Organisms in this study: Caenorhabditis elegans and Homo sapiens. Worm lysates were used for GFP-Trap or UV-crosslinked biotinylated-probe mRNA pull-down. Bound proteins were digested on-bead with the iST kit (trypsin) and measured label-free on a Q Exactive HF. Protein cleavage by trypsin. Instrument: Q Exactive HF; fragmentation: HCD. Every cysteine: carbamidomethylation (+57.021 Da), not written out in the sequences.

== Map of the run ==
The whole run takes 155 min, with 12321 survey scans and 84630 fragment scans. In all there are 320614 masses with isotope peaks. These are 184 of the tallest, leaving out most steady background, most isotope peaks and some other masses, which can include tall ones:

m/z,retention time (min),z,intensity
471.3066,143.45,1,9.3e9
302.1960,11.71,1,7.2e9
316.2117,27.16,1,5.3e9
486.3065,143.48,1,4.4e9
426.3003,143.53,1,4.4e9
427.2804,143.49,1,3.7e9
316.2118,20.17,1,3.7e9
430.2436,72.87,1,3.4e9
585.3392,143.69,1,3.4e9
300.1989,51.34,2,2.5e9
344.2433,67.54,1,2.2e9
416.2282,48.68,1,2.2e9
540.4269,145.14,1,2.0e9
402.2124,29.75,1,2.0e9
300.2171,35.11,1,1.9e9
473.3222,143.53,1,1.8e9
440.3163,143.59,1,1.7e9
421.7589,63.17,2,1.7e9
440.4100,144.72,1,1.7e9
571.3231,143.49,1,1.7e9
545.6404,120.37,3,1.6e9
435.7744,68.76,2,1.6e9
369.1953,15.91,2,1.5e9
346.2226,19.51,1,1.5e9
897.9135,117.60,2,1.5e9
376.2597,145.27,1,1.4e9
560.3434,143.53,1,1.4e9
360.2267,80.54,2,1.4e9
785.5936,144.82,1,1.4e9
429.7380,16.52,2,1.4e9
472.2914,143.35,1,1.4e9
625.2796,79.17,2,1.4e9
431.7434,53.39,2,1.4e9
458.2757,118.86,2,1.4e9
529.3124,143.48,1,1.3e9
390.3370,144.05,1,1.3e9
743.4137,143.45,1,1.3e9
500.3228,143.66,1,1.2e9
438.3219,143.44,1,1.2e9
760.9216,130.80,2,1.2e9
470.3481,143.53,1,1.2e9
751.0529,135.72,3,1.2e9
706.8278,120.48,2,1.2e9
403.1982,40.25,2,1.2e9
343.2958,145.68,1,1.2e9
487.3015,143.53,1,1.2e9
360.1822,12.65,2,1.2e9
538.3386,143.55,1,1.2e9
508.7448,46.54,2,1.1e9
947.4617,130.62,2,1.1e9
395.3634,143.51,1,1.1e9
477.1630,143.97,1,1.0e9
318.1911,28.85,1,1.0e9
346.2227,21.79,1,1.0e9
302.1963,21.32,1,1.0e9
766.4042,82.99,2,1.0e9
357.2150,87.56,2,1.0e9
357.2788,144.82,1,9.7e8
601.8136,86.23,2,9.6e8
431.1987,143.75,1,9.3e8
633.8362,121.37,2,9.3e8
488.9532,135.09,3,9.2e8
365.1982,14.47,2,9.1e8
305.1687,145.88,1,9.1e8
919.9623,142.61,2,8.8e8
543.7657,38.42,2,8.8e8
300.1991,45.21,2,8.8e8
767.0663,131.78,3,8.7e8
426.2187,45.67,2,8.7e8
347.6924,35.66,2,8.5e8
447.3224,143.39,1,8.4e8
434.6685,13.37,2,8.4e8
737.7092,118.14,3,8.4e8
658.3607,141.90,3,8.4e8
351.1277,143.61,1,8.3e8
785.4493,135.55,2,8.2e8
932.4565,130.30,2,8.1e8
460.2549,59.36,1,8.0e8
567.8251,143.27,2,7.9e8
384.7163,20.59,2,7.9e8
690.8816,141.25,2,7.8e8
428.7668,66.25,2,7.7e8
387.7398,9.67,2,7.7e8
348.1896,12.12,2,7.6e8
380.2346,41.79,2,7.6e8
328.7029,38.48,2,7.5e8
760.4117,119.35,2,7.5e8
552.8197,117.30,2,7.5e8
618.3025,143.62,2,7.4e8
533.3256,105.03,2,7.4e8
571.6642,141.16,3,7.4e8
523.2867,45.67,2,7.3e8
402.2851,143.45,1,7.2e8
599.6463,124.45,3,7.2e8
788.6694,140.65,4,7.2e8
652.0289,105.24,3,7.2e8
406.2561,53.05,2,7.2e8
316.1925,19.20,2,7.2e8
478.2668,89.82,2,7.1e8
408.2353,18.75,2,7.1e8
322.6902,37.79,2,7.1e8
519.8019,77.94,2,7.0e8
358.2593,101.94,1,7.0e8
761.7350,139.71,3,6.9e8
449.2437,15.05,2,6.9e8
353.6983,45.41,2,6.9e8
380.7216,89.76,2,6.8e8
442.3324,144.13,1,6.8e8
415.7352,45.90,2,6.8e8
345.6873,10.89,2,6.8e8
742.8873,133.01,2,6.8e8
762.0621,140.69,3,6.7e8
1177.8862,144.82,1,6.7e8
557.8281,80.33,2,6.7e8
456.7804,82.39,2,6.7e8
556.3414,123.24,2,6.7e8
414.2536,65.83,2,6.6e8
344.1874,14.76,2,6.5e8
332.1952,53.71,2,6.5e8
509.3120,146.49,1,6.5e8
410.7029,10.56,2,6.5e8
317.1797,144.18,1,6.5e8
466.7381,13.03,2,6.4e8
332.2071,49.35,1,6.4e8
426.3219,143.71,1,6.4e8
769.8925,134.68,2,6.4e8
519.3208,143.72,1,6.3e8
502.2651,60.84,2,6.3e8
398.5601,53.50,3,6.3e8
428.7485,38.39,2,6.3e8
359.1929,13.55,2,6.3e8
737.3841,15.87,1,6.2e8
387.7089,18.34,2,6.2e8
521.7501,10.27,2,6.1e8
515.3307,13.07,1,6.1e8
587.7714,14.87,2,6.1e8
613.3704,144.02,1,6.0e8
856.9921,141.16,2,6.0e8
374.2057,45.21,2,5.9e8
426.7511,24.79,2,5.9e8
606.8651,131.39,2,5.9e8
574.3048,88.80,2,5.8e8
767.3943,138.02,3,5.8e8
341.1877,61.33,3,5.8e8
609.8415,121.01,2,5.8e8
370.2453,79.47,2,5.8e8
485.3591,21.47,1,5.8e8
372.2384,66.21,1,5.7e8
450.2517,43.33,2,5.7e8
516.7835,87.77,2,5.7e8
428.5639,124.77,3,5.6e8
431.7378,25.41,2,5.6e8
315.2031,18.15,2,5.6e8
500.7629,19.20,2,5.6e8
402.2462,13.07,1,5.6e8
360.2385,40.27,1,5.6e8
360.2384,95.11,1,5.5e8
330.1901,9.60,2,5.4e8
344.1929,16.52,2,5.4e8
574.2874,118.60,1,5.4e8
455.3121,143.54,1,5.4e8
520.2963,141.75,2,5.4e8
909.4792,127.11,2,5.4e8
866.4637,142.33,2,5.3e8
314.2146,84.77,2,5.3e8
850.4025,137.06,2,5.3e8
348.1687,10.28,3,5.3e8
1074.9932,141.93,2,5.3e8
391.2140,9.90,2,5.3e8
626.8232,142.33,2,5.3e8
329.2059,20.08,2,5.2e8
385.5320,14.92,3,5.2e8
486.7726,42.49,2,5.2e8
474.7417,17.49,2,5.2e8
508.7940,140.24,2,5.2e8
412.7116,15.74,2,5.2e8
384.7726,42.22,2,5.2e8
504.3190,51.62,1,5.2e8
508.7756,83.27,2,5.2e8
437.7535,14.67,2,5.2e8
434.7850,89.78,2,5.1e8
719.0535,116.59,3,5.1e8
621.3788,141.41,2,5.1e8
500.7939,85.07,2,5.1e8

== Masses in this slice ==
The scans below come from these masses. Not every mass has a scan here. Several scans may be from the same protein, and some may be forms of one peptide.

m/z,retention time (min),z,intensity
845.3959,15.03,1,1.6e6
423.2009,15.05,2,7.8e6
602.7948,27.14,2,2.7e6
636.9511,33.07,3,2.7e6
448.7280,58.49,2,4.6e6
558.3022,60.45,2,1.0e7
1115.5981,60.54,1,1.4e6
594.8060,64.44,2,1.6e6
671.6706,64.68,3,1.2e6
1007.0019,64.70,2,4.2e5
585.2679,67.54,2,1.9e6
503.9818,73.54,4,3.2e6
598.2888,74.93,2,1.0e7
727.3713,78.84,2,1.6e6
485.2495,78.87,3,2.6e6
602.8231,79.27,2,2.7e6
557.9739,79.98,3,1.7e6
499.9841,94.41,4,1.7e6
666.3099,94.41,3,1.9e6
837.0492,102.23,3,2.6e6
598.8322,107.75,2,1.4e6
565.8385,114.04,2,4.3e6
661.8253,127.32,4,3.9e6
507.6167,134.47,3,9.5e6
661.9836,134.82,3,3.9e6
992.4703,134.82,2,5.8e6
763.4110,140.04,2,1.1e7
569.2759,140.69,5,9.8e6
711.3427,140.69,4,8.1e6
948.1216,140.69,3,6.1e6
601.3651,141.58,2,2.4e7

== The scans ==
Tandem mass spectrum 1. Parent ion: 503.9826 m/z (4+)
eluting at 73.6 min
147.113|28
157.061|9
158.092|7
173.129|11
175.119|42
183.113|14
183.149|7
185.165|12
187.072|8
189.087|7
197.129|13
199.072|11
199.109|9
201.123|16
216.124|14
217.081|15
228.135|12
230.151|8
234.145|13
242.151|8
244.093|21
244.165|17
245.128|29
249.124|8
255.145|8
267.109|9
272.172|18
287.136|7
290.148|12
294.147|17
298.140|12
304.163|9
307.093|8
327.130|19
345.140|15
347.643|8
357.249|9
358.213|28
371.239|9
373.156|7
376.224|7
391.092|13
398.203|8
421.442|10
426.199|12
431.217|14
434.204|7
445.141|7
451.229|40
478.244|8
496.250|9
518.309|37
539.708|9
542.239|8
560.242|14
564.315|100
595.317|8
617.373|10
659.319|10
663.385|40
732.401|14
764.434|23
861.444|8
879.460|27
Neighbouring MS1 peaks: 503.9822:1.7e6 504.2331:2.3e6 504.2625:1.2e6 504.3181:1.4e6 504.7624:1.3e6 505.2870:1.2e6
Proposed peptides: {"NPENIEHYDELVEHM[Oxidation]K": 0.90}
Fragment assignments: {"y7++": 451.229, "y1": 147.113, "y2": 294.147, "y4": 560.242, "y5": 659.319, "y4-CH4SO": 496.250, "y5-CH4SO": 595.317, "y4-H2O": 542.239, "y2-CH4SO": 230.151}
Probable co-eluting peptide: GADTVIFER (2+), giving y1 175.119, b3 244.093, y2 304.163, b4 345.140, y4 564.315, y5 663.385, y6 764.434, y7 879.460

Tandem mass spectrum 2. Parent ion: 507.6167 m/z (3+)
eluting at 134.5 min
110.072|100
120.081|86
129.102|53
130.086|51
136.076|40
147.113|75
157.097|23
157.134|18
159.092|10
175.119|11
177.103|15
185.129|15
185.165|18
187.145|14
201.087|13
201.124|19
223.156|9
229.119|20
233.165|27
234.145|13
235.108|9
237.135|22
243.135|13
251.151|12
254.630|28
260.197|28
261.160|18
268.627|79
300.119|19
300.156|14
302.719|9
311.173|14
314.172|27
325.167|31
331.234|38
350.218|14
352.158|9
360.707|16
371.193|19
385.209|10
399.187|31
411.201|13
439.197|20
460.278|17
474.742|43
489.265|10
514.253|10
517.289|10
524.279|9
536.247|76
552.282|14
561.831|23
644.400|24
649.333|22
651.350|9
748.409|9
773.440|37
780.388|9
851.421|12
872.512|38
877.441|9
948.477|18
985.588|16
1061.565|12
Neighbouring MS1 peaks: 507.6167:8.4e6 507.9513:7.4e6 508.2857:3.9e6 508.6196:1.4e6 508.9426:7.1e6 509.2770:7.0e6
Proposed peptides: {"PSDVHLVEALEALK": 0.99}
Fragment assignments: {"immonium H": 110.072, "b5++": 268.627, "b5": 536.247, "y1": 147.113, "y1-H2O": 129.102, "y1-NH3": 130.086, "b9++": 474.742, "y3": 331.234, "y8": 872.512, "y7": 773.440, "b6++": 325.167, "b4": 399.187, "y2": 260.197, "int(EAL)": 314.172, "y6": 644.400, "y10++": 561.831, "a2": 157.097, "int(VH)": 237.135, "b6": 649.333, "int(SDVH)": 439.197, "int(VE)": 229.119, "b3": 300.119, "a4": 371.193, "int(VE-CO)": 201.124, "b9": 948.477, "int(AL-CO)": 157.134, "y4": 460.278, "y9": 985.588, "int(AL)": 185.129, "int(VEA)": 300.156, "int(VHL)": 350.218, "int(EA)": 201.087, "int(LE)": 243.135, "b10": 1061.565, "int(HL)": 251.151, "int(ALEA)": 385.209, "b8": 877.441, "int(HL-CO)": 223.156}

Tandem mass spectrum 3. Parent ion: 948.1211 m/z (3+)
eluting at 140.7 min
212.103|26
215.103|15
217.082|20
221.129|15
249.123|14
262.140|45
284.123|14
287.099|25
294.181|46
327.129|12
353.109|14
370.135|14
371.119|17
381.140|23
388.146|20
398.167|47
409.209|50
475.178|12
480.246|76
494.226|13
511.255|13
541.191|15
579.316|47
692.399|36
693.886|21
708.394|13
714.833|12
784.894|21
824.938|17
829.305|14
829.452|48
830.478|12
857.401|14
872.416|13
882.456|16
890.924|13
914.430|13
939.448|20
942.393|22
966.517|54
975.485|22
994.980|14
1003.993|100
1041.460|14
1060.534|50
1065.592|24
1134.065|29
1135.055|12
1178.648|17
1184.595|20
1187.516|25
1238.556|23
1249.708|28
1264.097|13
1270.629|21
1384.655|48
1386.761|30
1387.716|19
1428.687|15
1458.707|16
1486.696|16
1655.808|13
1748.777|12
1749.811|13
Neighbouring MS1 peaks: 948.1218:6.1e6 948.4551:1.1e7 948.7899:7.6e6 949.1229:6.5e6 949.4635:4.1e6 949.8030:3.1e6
Proposed peptides: {"STNGDTFLGGEDFDHALVHHLVGEFK": 0.99}
Fragment assignments: {"y18++": 1003.993, "y4": 480.246, "y8": 966.517, "y19++": 1060.534, "y7": 829.452, "y5": 579.316, "y2": 294.181, "y6": 692.399, "y12": 1386.761, "y20++": 1134.065, "y11": 1249.708, "int(NGD)": 287.099, "y9": 1065.592, "y17++": 975.485, "y12++": 693.886, "y23++": 1270.629, "int(DT)": 217.082, "int(TNGD)": 388.146, "y21++": 1184.595, "y14++": 824.938, "y15++": 882.456, "int(TF-CO)": 221.129, "y18-H2O++": 994.980, "int(TF)": 249.123, "b5": 475.178}

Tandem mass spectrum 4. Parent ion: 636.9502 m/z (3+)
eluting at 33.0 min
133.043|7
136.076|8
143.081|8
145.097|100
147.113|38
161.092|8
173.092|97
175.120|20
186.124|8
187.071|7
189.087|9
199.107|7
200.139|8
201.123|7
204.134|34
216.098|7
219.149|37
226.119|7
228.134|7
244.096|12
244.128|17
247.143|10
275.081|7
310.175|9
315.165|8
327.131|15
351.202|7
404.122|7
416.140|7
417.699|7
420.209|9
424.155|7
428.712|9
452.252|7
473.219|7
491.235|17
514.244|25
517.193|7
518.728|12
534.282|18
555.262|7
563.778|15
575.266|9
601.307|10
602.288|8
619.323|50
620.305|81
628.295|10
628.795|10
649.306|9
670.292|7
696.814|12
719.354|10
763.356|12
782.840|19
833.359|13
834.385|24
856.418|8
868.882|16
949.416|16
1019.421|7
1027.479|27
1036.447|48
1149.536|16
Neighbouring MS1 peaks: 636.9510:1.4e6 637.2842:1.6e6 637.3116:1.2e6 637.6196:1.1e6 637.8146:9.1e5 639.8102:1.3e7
Proposed peptides: {"TAATGDNELSDANDACRK": 0.99}
Fragment assignments: {"a2": 145.097, "b2": 173.092, "y9": 1036.447, "y1": 147.113, "y7": 834.385, "y14++": 782.840, "y4": 534.282, "b3": 244.128, "y10": 1149.536, "y8": 949.416, "y16++": 868.882, "y15++": 833.359, "y6": 763.356, "y9++": 518.728, "y12++": 696.814, "y10++": 575.266, "y5": 649.306, "int(AA)": 143.081, "immonium C(cam)": 133.043, "int(GDNE)": 416.140, "b3-H2O": 226.119, "int(LS)": 201.123, "int(DA)": 187.071, "y7++": 417.699, "y9-NH3": 1019.421}
Probable co-eluting peptide: FVGNHDIASEGK (2+), giving y2 204.134, b2 247.143, y4 420.209, b6 670.292, y7 719.354, y8 856.418, y10 1027.479

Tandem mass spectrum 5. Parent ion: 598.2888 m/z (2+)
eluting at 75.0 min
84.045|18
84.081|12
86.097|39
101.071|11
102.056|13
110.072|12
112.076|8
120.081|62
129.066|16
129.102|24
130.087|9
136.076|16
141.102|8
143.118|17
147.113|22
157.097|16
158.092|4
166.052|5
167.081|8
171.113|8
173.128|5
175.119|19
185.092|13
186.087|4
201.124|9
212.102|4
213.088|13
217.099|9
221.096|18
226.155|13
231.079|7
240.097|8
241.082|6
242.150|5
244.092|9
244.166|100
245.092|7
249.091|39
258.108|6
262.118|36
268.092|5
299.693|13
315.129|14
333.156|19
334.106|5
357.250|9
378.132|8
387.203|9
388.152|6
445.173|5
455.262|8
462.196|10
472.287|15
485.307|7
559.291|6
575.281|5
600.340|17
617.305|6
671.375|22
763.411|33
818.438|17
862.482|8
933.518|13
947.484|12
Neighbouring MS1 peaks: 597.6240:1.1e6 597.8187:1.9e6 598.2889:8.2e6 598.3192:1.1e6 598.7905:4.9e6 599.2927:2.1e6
Proposed peptides: {"M[Oxidation]TEFADQLPK": 0.99}
Fragment assignments: {"y2": 244.166, "immonium F": 120.081, "immonium L/I": 86.097, "b2": 249.091, "y1-H2O": 129.102, "y6": 671.375, "y1": 147.113, "a2": 221.096, "immonium E-H2O": 84.045, "y5": 600.340, "y7": 818.438, "int(ADQ)": 315.129, "immonium E": 102.056, "y2-H2O": 226.155, "b2-CH4SO": 185.092, "y8": 947.484, "immonium K-NH3": 84.081, "immonium Q": 101.071, "int(FADQ)": 462.196, "y1-NH3": 130.087, "y3": 357.250, "int(DQ)": 244.092, "b3": 378.132, "y4": 485.307, "b2-H2O": 231.079, "int(QL)": 242.150}

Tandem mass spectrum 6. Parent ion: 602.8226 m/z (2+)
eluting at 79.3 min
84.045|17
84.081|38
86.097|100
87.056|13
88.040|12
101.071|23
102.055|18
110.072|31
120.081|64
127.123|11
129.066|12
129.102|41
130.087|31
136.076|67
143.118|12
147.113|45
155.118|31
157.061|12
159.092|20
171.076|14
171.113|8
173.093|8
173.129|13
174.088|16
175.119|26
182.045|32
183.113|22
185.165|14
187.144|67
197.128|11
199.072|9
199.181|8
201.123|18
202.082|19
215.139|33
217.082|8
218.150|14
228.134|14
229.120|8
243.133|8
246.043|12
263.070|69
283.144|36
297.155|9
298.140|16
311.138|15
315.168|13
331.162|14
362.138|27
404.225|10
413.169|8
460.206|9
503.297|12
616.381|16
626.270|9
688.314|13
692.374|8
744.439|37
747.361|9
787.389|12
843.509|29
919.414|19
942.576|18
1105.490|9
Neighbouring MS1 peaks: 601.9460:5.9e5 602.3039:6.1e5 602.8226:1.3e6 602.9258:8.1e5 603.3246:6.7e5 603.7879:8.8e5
Proposed peptides: {"DM[Oxidation]VVQLVQTR": 0.99}
Fragment assignments: {"immonium L/I": 86.097, "b2": 263.070, "y6": 744.439, "y7": 843.509, "b3": 362.138, "y1": 175.119, "immonium Q": 101.071, "y8": 942.576, "immonium Q-NH3": 84.045, "y5": 616.381, "b3-CH4SO": 298.140, "a1": 88.040, "y4": 503.297, "y3": 404.225, "b2-CH4SO": 199.072}

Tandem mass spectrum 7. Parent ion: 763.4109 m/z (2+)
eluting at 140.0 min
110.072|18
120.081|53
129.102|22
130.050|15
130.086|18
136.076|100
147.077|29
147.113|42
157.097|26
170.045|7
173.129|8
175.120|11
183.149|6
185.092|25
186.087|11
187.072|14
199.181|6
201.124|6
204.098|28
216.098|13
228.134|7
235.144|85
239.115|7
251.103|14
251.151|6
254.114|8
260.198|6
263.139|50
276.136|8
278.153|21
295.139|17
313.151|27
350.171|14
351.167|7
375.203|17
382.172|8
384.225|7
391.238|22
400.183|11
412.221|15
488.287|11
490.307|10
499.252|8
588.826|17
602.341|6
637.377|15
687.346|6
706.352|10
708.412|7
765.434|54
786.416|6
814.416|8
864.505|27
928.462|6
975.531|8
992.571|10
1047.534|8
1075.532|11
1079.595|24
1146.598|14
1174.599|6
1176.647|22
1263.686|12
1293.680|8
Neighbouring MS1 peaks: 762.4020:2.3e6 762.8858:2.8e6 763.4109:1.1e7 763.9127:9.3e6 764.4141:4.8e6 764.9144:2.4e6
Proposed peptides: {"VYSPSQVGAFVLMK": 0.99}
Fragment assignments: {"immonium Y": 136.076, "a2": 235.144, "y7": 765.434, "immonium F": 120.081, "b2": 263.139, "y1": 147.113, "int(PSQ)": 313.151, "y8": 864.505, "int(VG)": 157.097, "int(SP)": 185.092, "y10": 1079.595, "y3": 391.238, "y1-H2O": 129.102, "y11": 1176.647, "y2": 278.153, "y1-NH3": 130.086, "int(PSQ-H2O)": 295.139, "int(VGAF)": 375.203, "y11++": 588.826, "int(PSQV)": 412.221, "y5": 637.377, "b3": 350.171, "int(YS)": 251.103, "int(SQ)": 216.098, "y12": 1263.686, "int(SPSQ)": 400.183, "y9": 992.571, "y4": 490.307, "y9-NH3": 975.531, "int(GAF)": 276.136, "int(QV)": 228.134, "y6": 708.412}

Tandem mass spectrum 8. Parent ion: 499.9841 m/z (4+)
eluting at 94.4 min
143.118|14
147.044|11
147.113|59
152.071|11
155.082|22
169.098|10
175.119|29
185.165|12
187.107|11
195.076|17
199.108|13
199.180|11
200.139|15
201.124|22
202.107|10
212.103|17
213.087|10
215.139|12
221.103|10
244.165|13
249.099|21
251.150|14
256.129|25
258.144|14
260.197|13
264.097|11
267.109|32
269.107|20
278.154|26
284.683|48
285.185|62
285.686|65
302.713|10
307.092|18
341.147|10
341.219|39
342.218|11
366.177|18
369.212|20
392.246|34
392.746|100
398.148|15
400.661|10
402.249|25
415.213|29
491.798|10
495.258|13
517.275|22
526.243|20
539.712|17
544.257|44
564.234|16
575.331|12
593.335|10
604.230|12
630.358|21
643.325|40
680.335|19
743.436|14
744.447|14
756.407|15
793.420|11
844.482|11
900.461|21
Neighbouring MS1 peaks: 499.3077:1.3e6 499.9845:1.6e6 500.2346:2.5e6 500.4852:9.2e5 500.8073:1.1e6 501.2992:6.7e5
Compared with scan 1, this peptide measures about 15.99 Da lighter. The peaks in common include that scan's y1. Shifted by that mass: that scan's y2 to 278.154, y4 to 544.257, y5 to 643.325.
Proposed peptides: {"NPENIEHYDELVEHMK": 0.99}
Fragment assignments: {"y1": 147.113, "y4": 544.257, "y5": 643.325, "y3": 415.213, "y2": 278.154, "y4-H2O": 526.243, "int(VEH)": 366.177, "b2": 212.103, "b2-NH3": 195.076, "y6": 756.407, "int(EHM)": 398.148, "b3": 341.147}

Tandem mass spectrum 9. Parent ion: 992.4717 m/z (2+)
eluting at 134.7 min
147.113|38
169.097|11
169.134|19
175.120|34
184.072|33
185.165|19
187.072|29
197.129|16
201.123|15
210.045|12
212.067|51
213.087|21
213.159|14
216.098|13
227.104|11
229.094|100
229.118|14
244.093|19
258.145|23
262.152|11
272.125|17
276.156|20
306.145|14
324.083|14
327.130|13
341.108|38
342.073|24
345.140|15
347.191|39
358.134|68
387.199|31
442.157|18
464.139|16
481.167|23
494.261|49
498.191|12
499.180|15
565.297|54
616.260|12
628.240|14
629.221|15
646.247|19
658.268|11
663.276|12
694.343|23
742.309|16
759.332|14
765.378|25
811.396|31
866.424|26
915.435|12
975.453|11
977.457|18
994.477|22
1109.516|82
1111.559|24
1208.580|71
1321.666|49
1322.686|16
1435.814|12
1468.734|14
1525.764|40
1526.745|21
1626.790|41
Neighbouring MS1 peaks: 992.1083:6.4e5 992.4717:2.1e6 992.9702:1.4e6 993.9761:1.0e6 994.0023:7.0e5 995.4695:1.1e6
Proposed peptides: {"NNETGFLVDQTAEAFAEK": 0.99}
Fragment assignments: {"b2": 229.094, "y10": 1109.516, "y11": 1208.580, "b3": 358.134, "y5": 565.297, "b2-NH3": 212.067, "y12": 1321.666, "y4": 494.261, "y15": 1626.790, "y14": 1525.764, "y3": 347.191, "b3-NH3": 341.108, "y1": 147.113, "y8": 866.424, "y7": 765.378, "y2-H2O": 258.145, "y6": 694.343, "y9": 994.477, "y2": 276.156, "int(LV-CO)": 185.165, "b6-NH3": 646.247, "int(NE)": 244.093, "b4-NH3": 442.157, "y9-NH3": 977.457, "int(AEA)": 272.125, "b5-NH3": 499.180, "int(NET)": 345.140, "y13": 1468.734, "int(TGF)": 306.145, "int(LV)": 213.159, "b7-NH3": 759.332, "int(NE-CO)": 216.098, "int(NET-H2O)": 327.130, "b6": 663.276, "b5-H2O": 498.191}

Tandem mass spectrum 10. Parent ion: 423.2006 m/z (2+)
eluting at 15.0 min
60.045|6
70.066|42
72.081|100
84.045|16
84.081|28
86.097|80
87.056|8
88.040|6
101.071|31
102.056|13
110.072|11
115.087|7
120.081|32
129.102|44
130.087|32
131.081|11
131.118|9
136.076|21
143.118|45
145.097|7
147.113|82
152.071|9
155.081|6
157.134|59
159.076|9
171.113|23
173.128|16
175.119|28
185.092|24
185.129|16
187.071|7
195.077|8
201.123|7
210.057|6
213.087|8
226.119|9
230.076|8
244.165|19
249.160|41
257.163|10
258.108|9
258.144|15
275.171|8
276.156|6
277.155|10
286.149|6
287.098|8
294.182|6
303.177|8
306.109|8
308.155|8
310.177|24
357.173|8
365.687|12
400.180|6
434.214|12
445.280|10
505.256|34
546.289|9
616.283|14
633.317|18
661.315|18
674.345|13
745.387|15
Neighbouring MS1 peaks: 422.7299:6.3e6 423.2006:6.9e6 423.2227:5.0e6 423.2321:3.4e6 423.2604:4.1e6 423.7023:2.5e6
Proposed peptides: {"DPQAMQR": 0.99}
Fragment assignments: {"immonium P": 70.066, "y4": 505.256, "immonium Q": 101.071, "y1": 175.119, "a2": 185.092, "y5": 633.317, "immonium Q-NH3": 84.045, "y5-NH3": 616.283, "y6++": 365.687, "y3": 434.214, "b2-H2O": 195.077, "b2": 213.087, "y6-NH3++": 357.173, "y2": 303.177, "y2-NH3": 286.149, "a1": 88.040}
Probable co-eluting peptide: VANDGLQK (2+), giving y1 147.113, b2 171.113, y2 275.171, b4 400.180, y4 445.280, y6 674.345, y7 745.387

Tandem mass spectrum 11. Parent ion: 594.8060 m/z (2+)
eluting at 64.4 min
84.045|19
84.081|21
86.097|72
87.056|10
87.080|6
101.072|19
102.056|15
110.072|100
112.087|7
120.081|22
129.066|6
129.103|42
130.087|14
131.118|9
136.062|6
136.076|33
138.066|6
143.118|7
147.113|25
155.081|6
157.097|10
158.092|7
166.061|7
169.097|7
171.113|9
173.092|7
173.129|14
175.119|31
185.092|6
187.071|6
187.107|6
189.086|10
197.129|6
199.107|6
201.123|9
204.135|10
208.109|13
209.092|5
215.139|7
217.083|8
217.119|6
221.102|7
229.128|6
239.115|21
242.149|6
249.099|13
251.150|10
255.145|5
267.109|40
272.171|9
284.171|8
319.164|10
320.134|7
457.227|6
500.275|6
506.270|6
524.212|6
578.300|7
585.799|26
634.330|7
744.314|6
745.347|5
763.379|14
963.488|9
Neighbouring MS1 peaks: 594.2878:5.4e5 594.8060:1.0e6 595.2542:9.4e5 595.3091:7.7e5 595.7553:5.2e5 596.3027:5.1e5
Proposed peptides: {"QPTVEQFSPR": 0.99}
Fragment assignments: {"y1": 175.119, "precursor-H2O++": 585.799, "immonium F": 120.081, "immonium E-H2O": 84.045, "a1": 101.072, "immonium E": 102.056, "y6": 763.379, "b2-H2O": 208.109, "y2": 272.171, "y8": 963.488, "immonium R-NH3": 112.087, "y5": 634.330, "y1-NH3": 158.092, "y4": 506.270, "b2-NH3": 209.092, "y2-NH3": 255.145}

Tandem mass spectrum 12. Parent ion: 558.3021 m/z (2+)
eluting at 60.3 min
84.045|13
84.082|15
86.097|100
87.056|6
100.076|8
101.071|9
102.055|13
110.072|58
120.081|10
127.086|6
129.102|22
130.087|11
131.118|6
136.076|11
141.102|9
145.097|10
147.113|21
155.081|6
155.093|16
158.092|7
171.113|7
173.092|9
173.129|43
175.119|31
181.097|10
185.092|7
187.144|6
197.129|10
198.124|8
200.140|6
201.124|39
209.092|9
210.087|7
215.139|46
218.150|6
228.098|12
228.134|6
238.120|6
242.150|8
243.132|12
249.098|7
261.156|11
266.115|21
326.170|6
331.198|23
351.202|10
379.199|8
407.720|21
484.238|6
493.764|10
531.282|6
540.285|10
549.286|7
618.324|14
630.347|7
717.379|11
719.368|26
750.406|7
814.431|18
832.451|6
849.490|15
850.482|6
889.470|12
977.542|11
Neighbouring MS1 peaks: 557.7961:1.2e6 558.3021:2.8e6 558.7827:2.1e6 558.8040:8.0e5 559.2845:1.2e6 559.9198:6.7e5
Proposed peptides: {"SLTPSGIEPSK": 0.99}
Fragment assignments: {"immonium L/I": 86.097, "a2": 173.129, "b2": 201.124, "y3": 331.198, "y1-H2O": 129.102, "y1": 147.113, "y8++": 407.720, "y8": 814.431, "immonium K-NH3": 84.082, "immonium E": 102.055, "immonium E-H2O": 84.045, "y1-NH3": 130.087, "y7": 717.379, "y6": 630.347, "int(PSGIE)": 484.238}

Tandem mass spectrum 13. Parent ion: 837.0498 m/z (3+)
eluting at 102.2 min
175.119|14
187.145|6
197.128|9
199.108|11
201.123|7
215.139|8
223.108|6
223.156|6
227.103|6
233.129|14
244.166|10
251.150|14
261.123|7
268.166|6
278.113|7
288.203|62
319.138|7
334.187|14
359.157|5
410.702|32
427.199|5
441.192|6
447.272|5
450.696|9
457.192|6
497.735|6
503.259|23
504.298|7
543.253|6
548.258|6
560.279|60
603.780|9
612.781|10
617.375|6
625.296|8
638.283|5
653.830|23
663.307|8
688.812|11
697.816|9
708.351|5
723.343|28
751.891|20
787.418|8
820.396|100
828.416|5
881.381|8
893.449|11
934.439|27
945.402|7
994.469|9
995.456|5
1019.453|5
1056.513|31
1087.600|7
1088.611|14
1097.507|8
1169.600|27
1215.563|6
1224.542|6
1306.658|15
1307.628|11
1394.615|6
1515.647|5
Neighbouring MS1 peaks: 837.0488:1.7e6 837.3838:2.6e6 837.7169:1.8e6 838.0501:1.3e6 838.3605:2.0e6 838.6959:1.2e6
Proposed peptides: {"TPEETWHLTETSYNPYGPSSGR": 0.99}
Fragment assignments: {"y8": 820.396, "y6": 560.279, "y8++": 410.702, "y7": 723.343, "y9": 934.439, "y5": 503.259, "int(PY-CO)": 233.129, "y1": 175.119, "int(HL)": 251.150, "b2": 199.108, "b10++": 612.781, "b8": 994.469, "b12-H2O++": 697.816, "int(LT-H2O)": 197.128, "b10-H2O++": 603.780, "int(LT)": 215.139, "b7": 881.381, "b11++": 663.307, "y10": 1097.507, "int(PY)": 261.123, "int(YN)": 278.113, "b9++": 548.258, "b8++": 497.735, "b7++": 441.192, "int(PE)": 227.103, "b10": 1224.542, "int(HL-CO)": 223.156, "b4": 457.192, "int(LT-CO)": 187.145, "y6-NH3": 543.253, "b12-H2O": 1394.615}

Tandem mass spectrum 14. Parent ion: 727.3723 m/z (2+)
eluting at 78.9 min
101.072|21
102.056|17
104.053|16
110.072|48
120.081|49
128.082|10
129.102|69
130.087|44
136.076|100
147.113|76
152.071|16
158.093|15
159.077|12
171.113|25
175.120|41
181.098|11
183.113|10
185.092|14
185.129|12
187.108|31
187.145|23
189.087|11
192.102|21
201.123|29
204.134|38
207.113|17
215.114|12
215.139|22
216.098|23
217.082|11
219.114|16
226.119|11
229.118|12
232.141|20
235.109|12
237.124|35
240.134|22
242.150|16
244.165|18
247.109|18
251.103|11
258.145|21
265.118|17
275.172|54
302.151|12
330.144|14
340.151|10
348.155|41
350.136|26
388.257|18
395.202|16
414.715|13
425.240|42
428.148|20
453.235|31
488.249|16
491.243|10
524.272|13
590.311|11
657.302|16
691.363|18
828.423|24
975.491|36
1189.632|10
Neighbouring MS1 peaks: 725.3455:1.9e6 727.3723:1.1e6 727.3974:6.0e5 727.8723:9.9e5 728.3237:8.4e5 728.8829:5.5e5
Proposed peptides: {"YTTIFHTNLSEK": 0.99}
Fragment assignments: {"immonium Y": 136.076, "y1": 147.113, "y1-H2O": 129.102, "immonium F": 120.081, "immonium H": 110.072, "y1-NH3": 130.087, "b3-H2O": 348.155, "y8": 975.491, "a2": 237.124, "y7": 828.423, "y2-H2O": 258.145, "y6": 691.363, "b2-H2O": 247.109, "b2": 265.118, "immonium E": 102.056, "y8++": 488.249, "y7++": 414.715, "y5": 590.311, "y10": 1189.632}

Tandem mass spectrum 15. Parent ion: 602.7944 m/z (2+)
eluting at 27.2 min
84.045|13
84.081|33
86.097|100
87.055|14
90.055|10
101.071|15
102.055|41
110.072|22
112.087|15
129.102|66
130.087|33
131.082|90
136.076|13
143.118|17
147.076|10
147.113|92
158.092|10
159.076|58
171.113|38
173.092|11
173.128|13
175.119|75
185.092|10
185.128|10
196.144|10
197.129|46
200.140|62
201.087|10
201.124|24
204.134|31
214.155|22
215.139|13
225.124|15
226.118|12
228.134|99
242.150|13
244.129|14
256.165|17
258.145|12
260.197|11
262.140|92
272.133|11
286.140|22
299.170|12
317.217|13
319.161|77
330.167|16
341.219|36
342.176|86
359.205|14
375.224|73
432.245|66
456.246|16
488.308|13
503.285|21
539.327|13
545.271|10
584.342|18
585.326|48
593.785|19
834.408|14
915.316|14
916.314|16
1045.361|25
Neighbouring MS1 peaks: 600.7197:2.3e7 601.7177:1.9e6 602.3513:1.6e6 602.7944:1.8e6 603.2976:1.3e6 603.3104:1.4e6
Proposed peptides: {"QLESDNSNLGK": 0.99}
Fragment assignments: {"immonium L/I": 86.097, "y1": 147.113, "y1-H2O": 129.102, "immonium E": 102.055, "immonium K-NH3": 84.081, "y1-NH3": 130.087, "y2": 204.134, "a2": 214.155, "precursor-H2O++": 593.785, "a1": 101.071, "b2-NH3": 225.124, "immonium N": 87.055, "immonium E-H2O": 84.045, "y3": 317.217, "b2": 242.150}

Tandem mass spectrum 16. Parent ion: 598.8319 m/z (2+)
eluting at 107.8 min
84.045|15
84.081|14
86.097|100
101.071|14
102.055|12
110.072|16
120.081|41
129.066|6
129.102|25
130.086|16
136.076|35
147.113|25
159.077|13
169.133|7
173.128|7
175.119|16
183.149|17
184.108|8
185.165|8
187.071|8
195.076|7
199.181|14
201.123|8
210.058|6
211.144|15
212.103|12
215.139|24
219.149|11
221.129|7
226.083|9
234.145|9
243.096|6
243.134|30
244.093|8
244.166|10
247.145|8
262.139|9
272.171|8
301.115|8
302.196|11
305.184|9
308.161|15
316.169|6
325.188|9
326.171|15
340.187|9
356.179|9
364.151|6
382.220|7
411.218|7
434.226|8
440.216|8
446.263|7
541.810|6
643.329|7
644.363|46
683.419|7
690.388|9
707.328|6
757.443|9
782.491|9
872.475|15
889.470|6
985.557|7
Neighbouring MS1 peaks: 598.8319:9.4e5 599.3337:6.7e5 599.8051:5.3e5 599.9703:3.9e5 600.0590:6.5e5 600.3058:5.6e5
Proposed peptides: {"NPLDIPLEASK": 0.99}
Fragment assignments: {"immonium L/I": 86.097, "y6": 644.363, "y1": 147.113, "y1-H2O": 129.102, "y1-NH3": 130.086, "immonium E-H2O": 84.045, "y8": 872.475, "int(PLD)": 326.171, "b3-NH3": 308.161, "immonium K-NH3": 84.081, "immonium E": 102.055, "b2": 212.103, "int(PLE)": 340.187, "y7": 757.443, "y3": 305.184, "y2": 234.145, "b3": 325.188, "b4": 440.216, "a2": 184.108, "y4": 434.226, "b2-NH3": 195.076, "y9": 985.557, "y10++": 541.810}

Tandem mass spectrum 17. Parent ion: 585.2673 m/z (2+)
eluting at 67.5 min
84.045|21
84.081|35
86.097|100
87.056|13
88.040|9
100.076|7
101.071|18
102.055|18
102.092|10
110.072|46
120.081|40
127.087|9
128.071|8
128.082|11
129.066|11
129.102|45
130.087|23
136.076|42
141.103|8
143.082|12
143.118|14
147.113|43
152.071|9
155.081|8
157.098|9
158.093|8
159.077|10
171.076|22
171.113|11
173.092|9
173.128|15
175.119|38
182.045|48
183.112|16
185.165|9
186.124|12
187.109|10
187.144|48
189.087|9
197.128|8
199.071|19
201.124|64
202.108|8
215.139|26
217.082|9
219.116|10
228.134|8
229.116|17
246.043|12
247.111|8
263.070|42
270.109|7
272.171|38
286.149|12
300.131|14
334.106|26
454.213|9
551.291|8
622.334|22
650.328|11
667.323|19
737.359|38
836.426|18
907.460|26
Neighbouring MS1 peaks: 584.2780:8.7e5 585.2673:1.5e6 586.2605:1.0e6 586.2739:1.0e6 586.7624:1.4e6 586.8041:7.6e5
Proposed peptides: {"DM[Oxidation]AVDAFSAAR": 0.99}
Fragment assignments: {"b2": 263.070, "immonium F": 120.081, "y7": 737.359, "y1": 175.119, "b3": 334.106, "y9": 907.460, "y6": 622.334, "b2-CH4SO": 199.071, "y8": 836.426, "a1": 88.040, "y1-NH3": 158.093, "y5": 551.291, "b3-CH4SO": 270.109}

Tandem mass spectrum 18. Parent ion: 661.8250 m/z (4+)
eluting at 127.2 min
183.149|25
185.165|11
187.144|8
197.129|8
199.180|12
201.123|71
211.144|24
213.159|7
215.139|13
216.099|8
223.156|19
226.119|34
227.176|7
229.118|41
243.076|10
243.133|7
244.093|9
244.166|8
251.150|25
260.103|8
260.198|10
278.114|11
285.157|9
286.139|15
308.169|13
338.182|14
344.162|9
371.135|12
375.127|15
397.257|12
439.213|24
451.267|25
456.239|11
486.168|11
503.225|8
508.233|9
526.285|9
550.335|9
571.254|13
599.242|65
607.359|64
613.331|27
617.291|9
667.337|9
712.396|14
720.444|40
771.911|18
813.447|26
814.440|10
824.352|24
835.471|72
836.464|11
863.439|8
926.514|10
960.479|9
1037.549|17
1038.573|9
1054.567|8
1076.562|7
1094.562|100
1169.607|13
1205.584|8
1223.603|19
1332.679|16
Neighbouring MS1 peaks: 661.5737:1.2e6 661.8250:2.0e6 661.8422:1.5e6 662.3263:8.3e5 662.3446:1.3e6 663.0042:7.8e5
Proposed peptides: {"HIGMCPQYNPLYDQLTVSEHLK isolated at M+1": 0.98}
Fragment assignments: {"b5": 599.242, "y5": 613.331, "y7": 813.447, "b2": 251.150, "b7": 824.352, "b4": 439.213, "a2": 223.156, "y13++": 771.911, "y9-NH3": 1037.549, "y11": 1332.679, "y6": 712.396, "y10": 1169.607, "b3": 308.169, "y3": 397.257, "y2": 260.198, "int(PLYDQ)": 617.291, "int(PQYN)": 503.225}

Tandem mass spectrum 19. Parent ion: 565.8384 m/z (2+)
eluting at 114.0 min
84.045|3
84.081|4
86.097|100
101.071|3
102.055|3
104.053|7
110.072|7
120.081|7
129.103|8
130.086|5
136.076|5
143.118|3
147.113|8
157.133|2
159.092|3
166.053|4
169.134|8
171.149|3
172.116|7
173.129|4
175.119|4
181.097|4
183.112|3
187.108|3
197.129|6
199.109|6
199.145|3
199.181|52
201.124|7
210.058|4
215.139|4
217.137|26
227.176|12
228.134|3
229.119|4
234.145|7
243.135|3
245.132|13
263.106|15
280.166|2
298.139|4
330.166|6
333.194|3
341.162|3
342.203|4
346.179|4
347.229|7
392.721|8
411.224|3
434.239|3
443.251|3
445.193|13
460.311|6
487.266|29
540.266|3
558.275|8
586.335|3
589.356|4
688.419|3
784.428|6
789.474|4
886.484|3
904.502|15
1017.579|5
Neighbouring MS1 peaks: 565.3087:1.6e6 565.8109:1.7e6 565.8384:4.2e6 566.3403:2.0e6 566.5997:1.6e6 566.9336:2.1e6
Proposed peptides: {"ILDTVEILSK": 0.99}
Fragment assignments: {"immonium L/I": 86.097, "a2": 199.181, "y8": 904.502, "int(DTVE)": 445.193, "b2": 227.176, "y1-H2O": 129.103, "y1": 147.113, "y2": 234.145, "y3": 347.229, "int(TV)": 201.124, "int(LDT)": 330.166, "y4": 460.311, "y9": 1017.579, "y1-NH3": 130.086, "b3": 342.203, "int(EI-CO)": 215.139, "int(LD)": 229.119, "immonium K-NH3": 84.081, "y7": 789.474, "y5": 589.356, "int(TV-CO)": 173.129, "y6": 688.419, "immonium E": 102.055, "int(EI)": 243.135, "b4": 443.251, "int(TV-H2O)": 183.112, "immonium E-H2O": 84.045, "y8-H2O": 886.484}

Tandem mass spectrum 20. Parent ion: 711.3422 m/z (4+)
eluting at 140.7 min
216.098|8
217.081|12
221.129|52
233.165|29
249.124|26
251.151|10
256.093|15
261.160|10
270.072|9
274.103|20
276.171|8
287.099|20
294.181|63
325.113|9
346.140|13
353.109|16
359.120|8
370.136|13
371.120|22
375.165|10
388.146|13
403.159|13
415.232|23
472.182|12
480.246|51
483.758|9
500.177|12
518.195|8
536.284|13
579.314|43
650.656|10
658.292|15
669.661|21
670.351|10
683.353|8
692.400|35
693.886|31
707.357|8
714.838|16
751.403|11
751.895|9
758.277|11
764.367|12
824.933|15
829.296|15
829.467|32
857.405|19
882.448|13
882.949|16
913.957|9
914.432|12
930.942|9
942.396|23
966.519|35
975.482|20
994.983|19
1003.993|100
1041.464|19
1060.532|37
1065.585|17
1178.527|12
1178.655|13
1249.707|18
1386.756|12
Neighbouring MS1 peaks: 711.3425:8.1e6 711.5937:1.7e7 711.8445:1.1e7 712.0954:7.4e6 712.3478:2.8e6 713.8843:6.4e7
Same neutral mass as scan 3, in a different charge state and at about the same time. The peaks in common include scan 3's y11, y12, y12++, y14++, y15++, y17++, y18++ and y19++.
Proposed peptides: {"STNGDTFLGGEDFDHALVHHLVGEFK": 0.99}
Fragment assignments: {"y18++": 1003.993, "y2": 294.181, "int(TF-CO)": 221.129, "y4": 480.246, "y5": 579.314, "y19++": 1060.532, "y8": 966.519, "y6": 692.400, "y12++": 693.886, "int(FL-CO)": 233.165, "int(TF)": 249.124, "y7++": 415.232, "y18+++": 669.661, "int(GDT)": 274.103, "int(NGD)": 287.099, "y17++": 975.482, "y18-H2O++": 994.983, "y11": 1249.707, "y9": 1065.585, "y15++ iso1": 882.949, "y14++": 824.933, "int(GDT-H2O)": 256.093, "y15++": 882.448, "int(TNGD)": 388.146, "y12": 1386.756, "int(DT)": 217.081, "y13++": 751.403, "int(HL)": 251.151, "int(FL)": 261.160, "y17+++": 650.656, "y8++": 483.758, "int(GGED)": 359.120, "int(TN)": 216.098, "y2-H2O": 276.171, "y19+++": 707.357}

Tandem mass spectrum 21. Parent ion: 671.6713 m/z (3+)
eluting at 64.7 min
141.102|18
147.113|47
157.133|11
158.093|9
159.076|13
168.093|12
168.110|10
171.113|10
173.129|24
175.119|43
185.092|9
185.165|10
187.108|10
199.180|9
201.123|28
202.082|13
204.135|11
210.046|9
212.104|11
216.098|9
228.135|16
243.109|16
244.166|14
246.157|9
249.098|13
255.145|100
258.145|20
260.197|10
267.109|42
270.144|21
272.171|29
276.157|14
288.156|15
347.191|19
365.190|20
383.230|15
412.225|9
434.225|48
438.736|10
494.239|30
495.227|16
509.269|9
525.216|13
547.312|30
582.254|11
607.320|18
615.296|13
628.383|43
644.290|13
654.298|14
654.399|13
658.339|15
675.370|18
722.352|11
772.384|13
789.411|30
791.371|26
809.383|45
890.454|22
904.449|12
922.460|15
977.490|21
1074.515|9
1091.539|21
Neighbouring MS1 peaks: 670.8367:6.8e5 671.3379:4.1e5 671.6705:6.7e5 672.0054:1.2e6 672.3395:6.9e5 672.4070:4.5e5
Proposed peptides: {"VQHEIDSLNSTNQLSAEK": 0.99}
Fragment assignments: {"y4": 434.225, "y1": 147.113, "b7": 809.383, "int(HE)": 267.109, "b4": 494.239, "y5": 547.312, "y7": 789.411, "int(SL)": 201.123, "b7-H2O": 791.371, "int(SL-CO)": 173.129, "y8": 890.454, "y10": 1091.539, "y9": 977.490, "b3": 365.190, "y2-H2O": 258.145, "y3": 347.191, "y6": 675.370, "b5": 607.320, "int(NQ)": 243.109, "b2": 228.135, "b8": 922.460, "y6-NH3": 658.339, "y2": 276.157, "int(SA)": 159.076, "y7-NH3": 772.384, "int(HE-H2O)": 249.098, "int(NS)": 202.082, "b8-H2O": 904.449, "b6": 722.352, "y10-NH3": 1074.515, "int(TN)": 216.098}

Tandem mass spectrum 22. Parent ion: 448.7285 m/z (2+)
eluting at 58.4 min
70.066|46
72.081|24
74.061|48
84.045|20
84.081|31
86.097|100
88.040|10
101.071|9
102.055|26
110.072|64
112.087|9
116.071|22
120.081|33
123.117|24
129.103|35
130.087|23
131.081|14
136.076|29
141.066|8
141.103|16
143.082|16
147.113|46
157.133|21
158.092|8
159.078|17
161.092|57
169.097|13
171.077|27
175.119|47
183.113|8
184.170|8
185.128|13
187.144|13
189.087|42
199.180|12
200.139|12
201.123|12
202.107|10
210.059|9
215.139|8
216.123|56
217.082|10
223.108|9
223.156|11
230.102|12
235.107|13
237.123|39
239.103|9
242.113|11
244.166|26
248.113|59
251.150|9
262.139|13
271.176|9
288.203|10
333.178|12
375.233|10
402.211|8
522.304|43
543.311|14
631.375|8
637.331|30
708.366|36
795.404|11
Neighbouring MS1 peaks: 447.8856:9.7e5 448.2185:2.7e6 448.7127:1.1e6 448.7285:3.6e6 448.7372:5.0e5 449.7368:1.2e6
Proposed peptides: {"TSADFSLR": 0.99}
Fragment assignments: {"immonium L/I": 86.097, "a2": 161.092, "a1": 74.061, "y1": 175.119, "y4": 522.304, "b2": 189.087, "y6": 708.366, "immonium F": 120.081, "y5": 637.331, "b2-H2O": 171.077, "y7": 795.404, "b3-H2O": 242.113, "y3": 375.233, "immonium D": 88.040, "y2": 288.203, "y2-NH3": 271.176, "immonium R-NH3": 112.087, "y1-NH3": 158.092}

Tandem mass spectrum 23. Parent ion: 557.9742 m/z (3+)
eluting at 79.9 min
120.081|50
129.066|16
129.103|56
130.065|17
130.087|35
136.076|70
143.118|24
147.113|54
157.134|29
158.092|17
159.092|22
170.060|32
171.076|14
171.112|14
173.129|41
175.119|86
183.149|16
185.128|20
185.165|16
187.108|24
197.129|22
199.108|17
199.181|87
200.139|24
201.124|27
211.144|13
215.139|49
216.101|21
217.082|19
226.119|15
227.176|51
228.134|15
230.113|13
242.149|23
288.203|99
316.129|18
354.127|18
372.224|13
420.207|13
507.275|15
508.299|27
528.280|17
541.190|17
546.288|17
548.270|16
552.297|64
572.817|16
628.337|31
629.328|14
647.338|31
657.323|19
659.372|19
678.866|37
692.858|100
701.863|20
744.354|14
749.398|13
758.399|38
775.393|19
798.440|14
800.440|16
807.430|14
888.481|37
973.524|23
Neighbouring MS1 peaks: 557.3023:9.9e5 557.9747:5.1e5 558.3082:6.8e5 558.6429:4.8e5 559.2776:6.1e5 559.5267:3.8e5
Proposed peptides: {"RLEEESLRLEEIR": 0.99}
Fragment assignments: {"b11++": 692.858, "y2": 288.203, "y1": 175.119, "precursor-NH3+++": 552.297, "y12++": 758.399, "b10++": 628.337, "y8++": 508.299, "y11++": 701.863, "y5": 659.372, "b5": 657.323, "b4": 528.280, "y1-NH3": 158.092, "y4": 546.288, "y9++": 572.817, "b8++": 507.275, "b6": 744.354, "y6-NH3": 798.440, "a5": 629.328, "b12++": 749.398}
Probable co-eluting peptide: LLLQVQDASK (2+), giving y1 147.113, b2 227.176, y4 420.207, y5 548.270, y6 647.338, y7 775.393, y8 888.481

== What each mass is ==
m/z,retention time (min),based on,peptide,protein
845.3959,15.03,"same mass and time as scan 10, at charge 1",DPQAMQR,hsp-6
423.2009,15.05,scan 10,DPQAMQR,hsp-6
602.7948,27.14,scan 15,QLESDNSNLGK,toca-1
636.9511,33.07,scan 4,TAATGDNELSDANDACRK,DUF19 domain-containing protein (C6KRN4)
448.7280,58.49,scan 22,TSADFSLR,ced-7
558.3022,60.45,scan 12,SLTPSGIEPSK,ced-7
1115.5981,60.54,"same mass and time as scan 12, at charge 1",SLTPSGIEPSK,ced-7
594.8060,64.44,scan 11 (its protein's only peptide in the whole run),QPTVEQFSPR,rbbp-5 (rests on one peptide)
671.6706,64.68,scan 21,VQHEIDSLNSTNQLSAEK,knl-1
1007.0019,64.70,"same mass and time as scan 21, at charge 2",VQHEIDSLNSTNQLSAEK,knl-1
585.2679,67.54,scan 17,DM[Oxidation]AVDAFSAAR,rfc-1
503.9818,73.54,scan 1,NPENIEHYDELVEHM[Oxidation]K,algn-2
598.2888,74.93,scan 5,M[Oxidation]TEFADQLPK,hsp-6
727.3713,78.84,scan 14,YTTIFHTNLSEK,npp-5
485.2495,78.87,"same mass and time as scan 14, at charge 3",YTTIFHTNLSEK,npp-5
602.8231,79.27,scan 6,DM[Oxidation]VVQLVQTR,ced-7
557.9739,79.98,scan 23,RLEEESLRLEEIR,ttr-14
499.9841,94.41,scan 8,NPENIEHYDELVEHMK,algn-2
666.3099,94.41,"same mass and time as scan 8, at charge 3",NPENIEHYDELVEHMK,algn-2
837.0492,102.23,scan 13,TPEETWHLTETSYNPYGPSSGR,ced-7
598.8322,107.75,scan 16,NPLDIPLEASK,npp-5
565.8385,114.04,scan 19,ILDTVEILSK,toca-1
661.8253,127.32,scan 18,HIGMCPQYNPLYDQLTVSEHLK isolated at M+1,ced-7
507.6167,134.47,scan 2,PSDVHLVEALEALK,ubxn-6
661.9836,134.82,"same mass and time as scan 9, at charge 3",NNETGFLVDQTAEAFAEK,algn-2
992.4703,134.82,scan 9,NNETGFLVDQTAEAFAEK,algn-2
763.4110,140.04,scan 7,VYSPSQVGAFVLMK,hsp-6
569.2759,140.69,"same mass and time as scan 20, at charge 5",STNGDTFLGGEDFDHALVHHLVGEFK,hsp-6
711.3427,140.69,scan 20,STNGDTFLGGEDFDHALVHHLVGEFK,hsp-6
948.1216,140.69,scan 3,STNGDTFLGGEDFDHALVHHLVGEFK,hsp-6
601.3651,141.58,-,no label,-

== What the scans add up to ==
- Scans 1, 8 and 9: 2 peptides of Alpha-1,3/1,6-mannosyltransferase ALG2 (algn-2, Q19265). These scans cover residues 258-273 and 340-357 of its 400 residues.
- Scans 3, 5, 7, 10 and 20: 4 peptides of Heat shock protein hsp-6 (hsp-6, P11141). These scans cover residues 138-151, 245-270, 280-286 and 575-584 of its 657 residues.
- Scans 6, 12, 13, 18 and 22: 5 peptides of ABC transporter ced-7 (ced-7, P34358). These scans cover residues 179-200, 461-468, 621-642, 995-1005 and 1611-1620 of its 1704 residues.
- Scans 14 and 16: 2 peptides of Nuclear pore complex protein 5 (npp-5, Q19131). These scans cover residues 32-43 and 255-265 of its 813 residues.
- Scans 15 and 19: 2 peptides of Transducer of Cdc42-dependent actin assembly protein 1 homolog (toca-1, Q19253). These scans cover residues 118-128 and 227-236 of its 592 residues.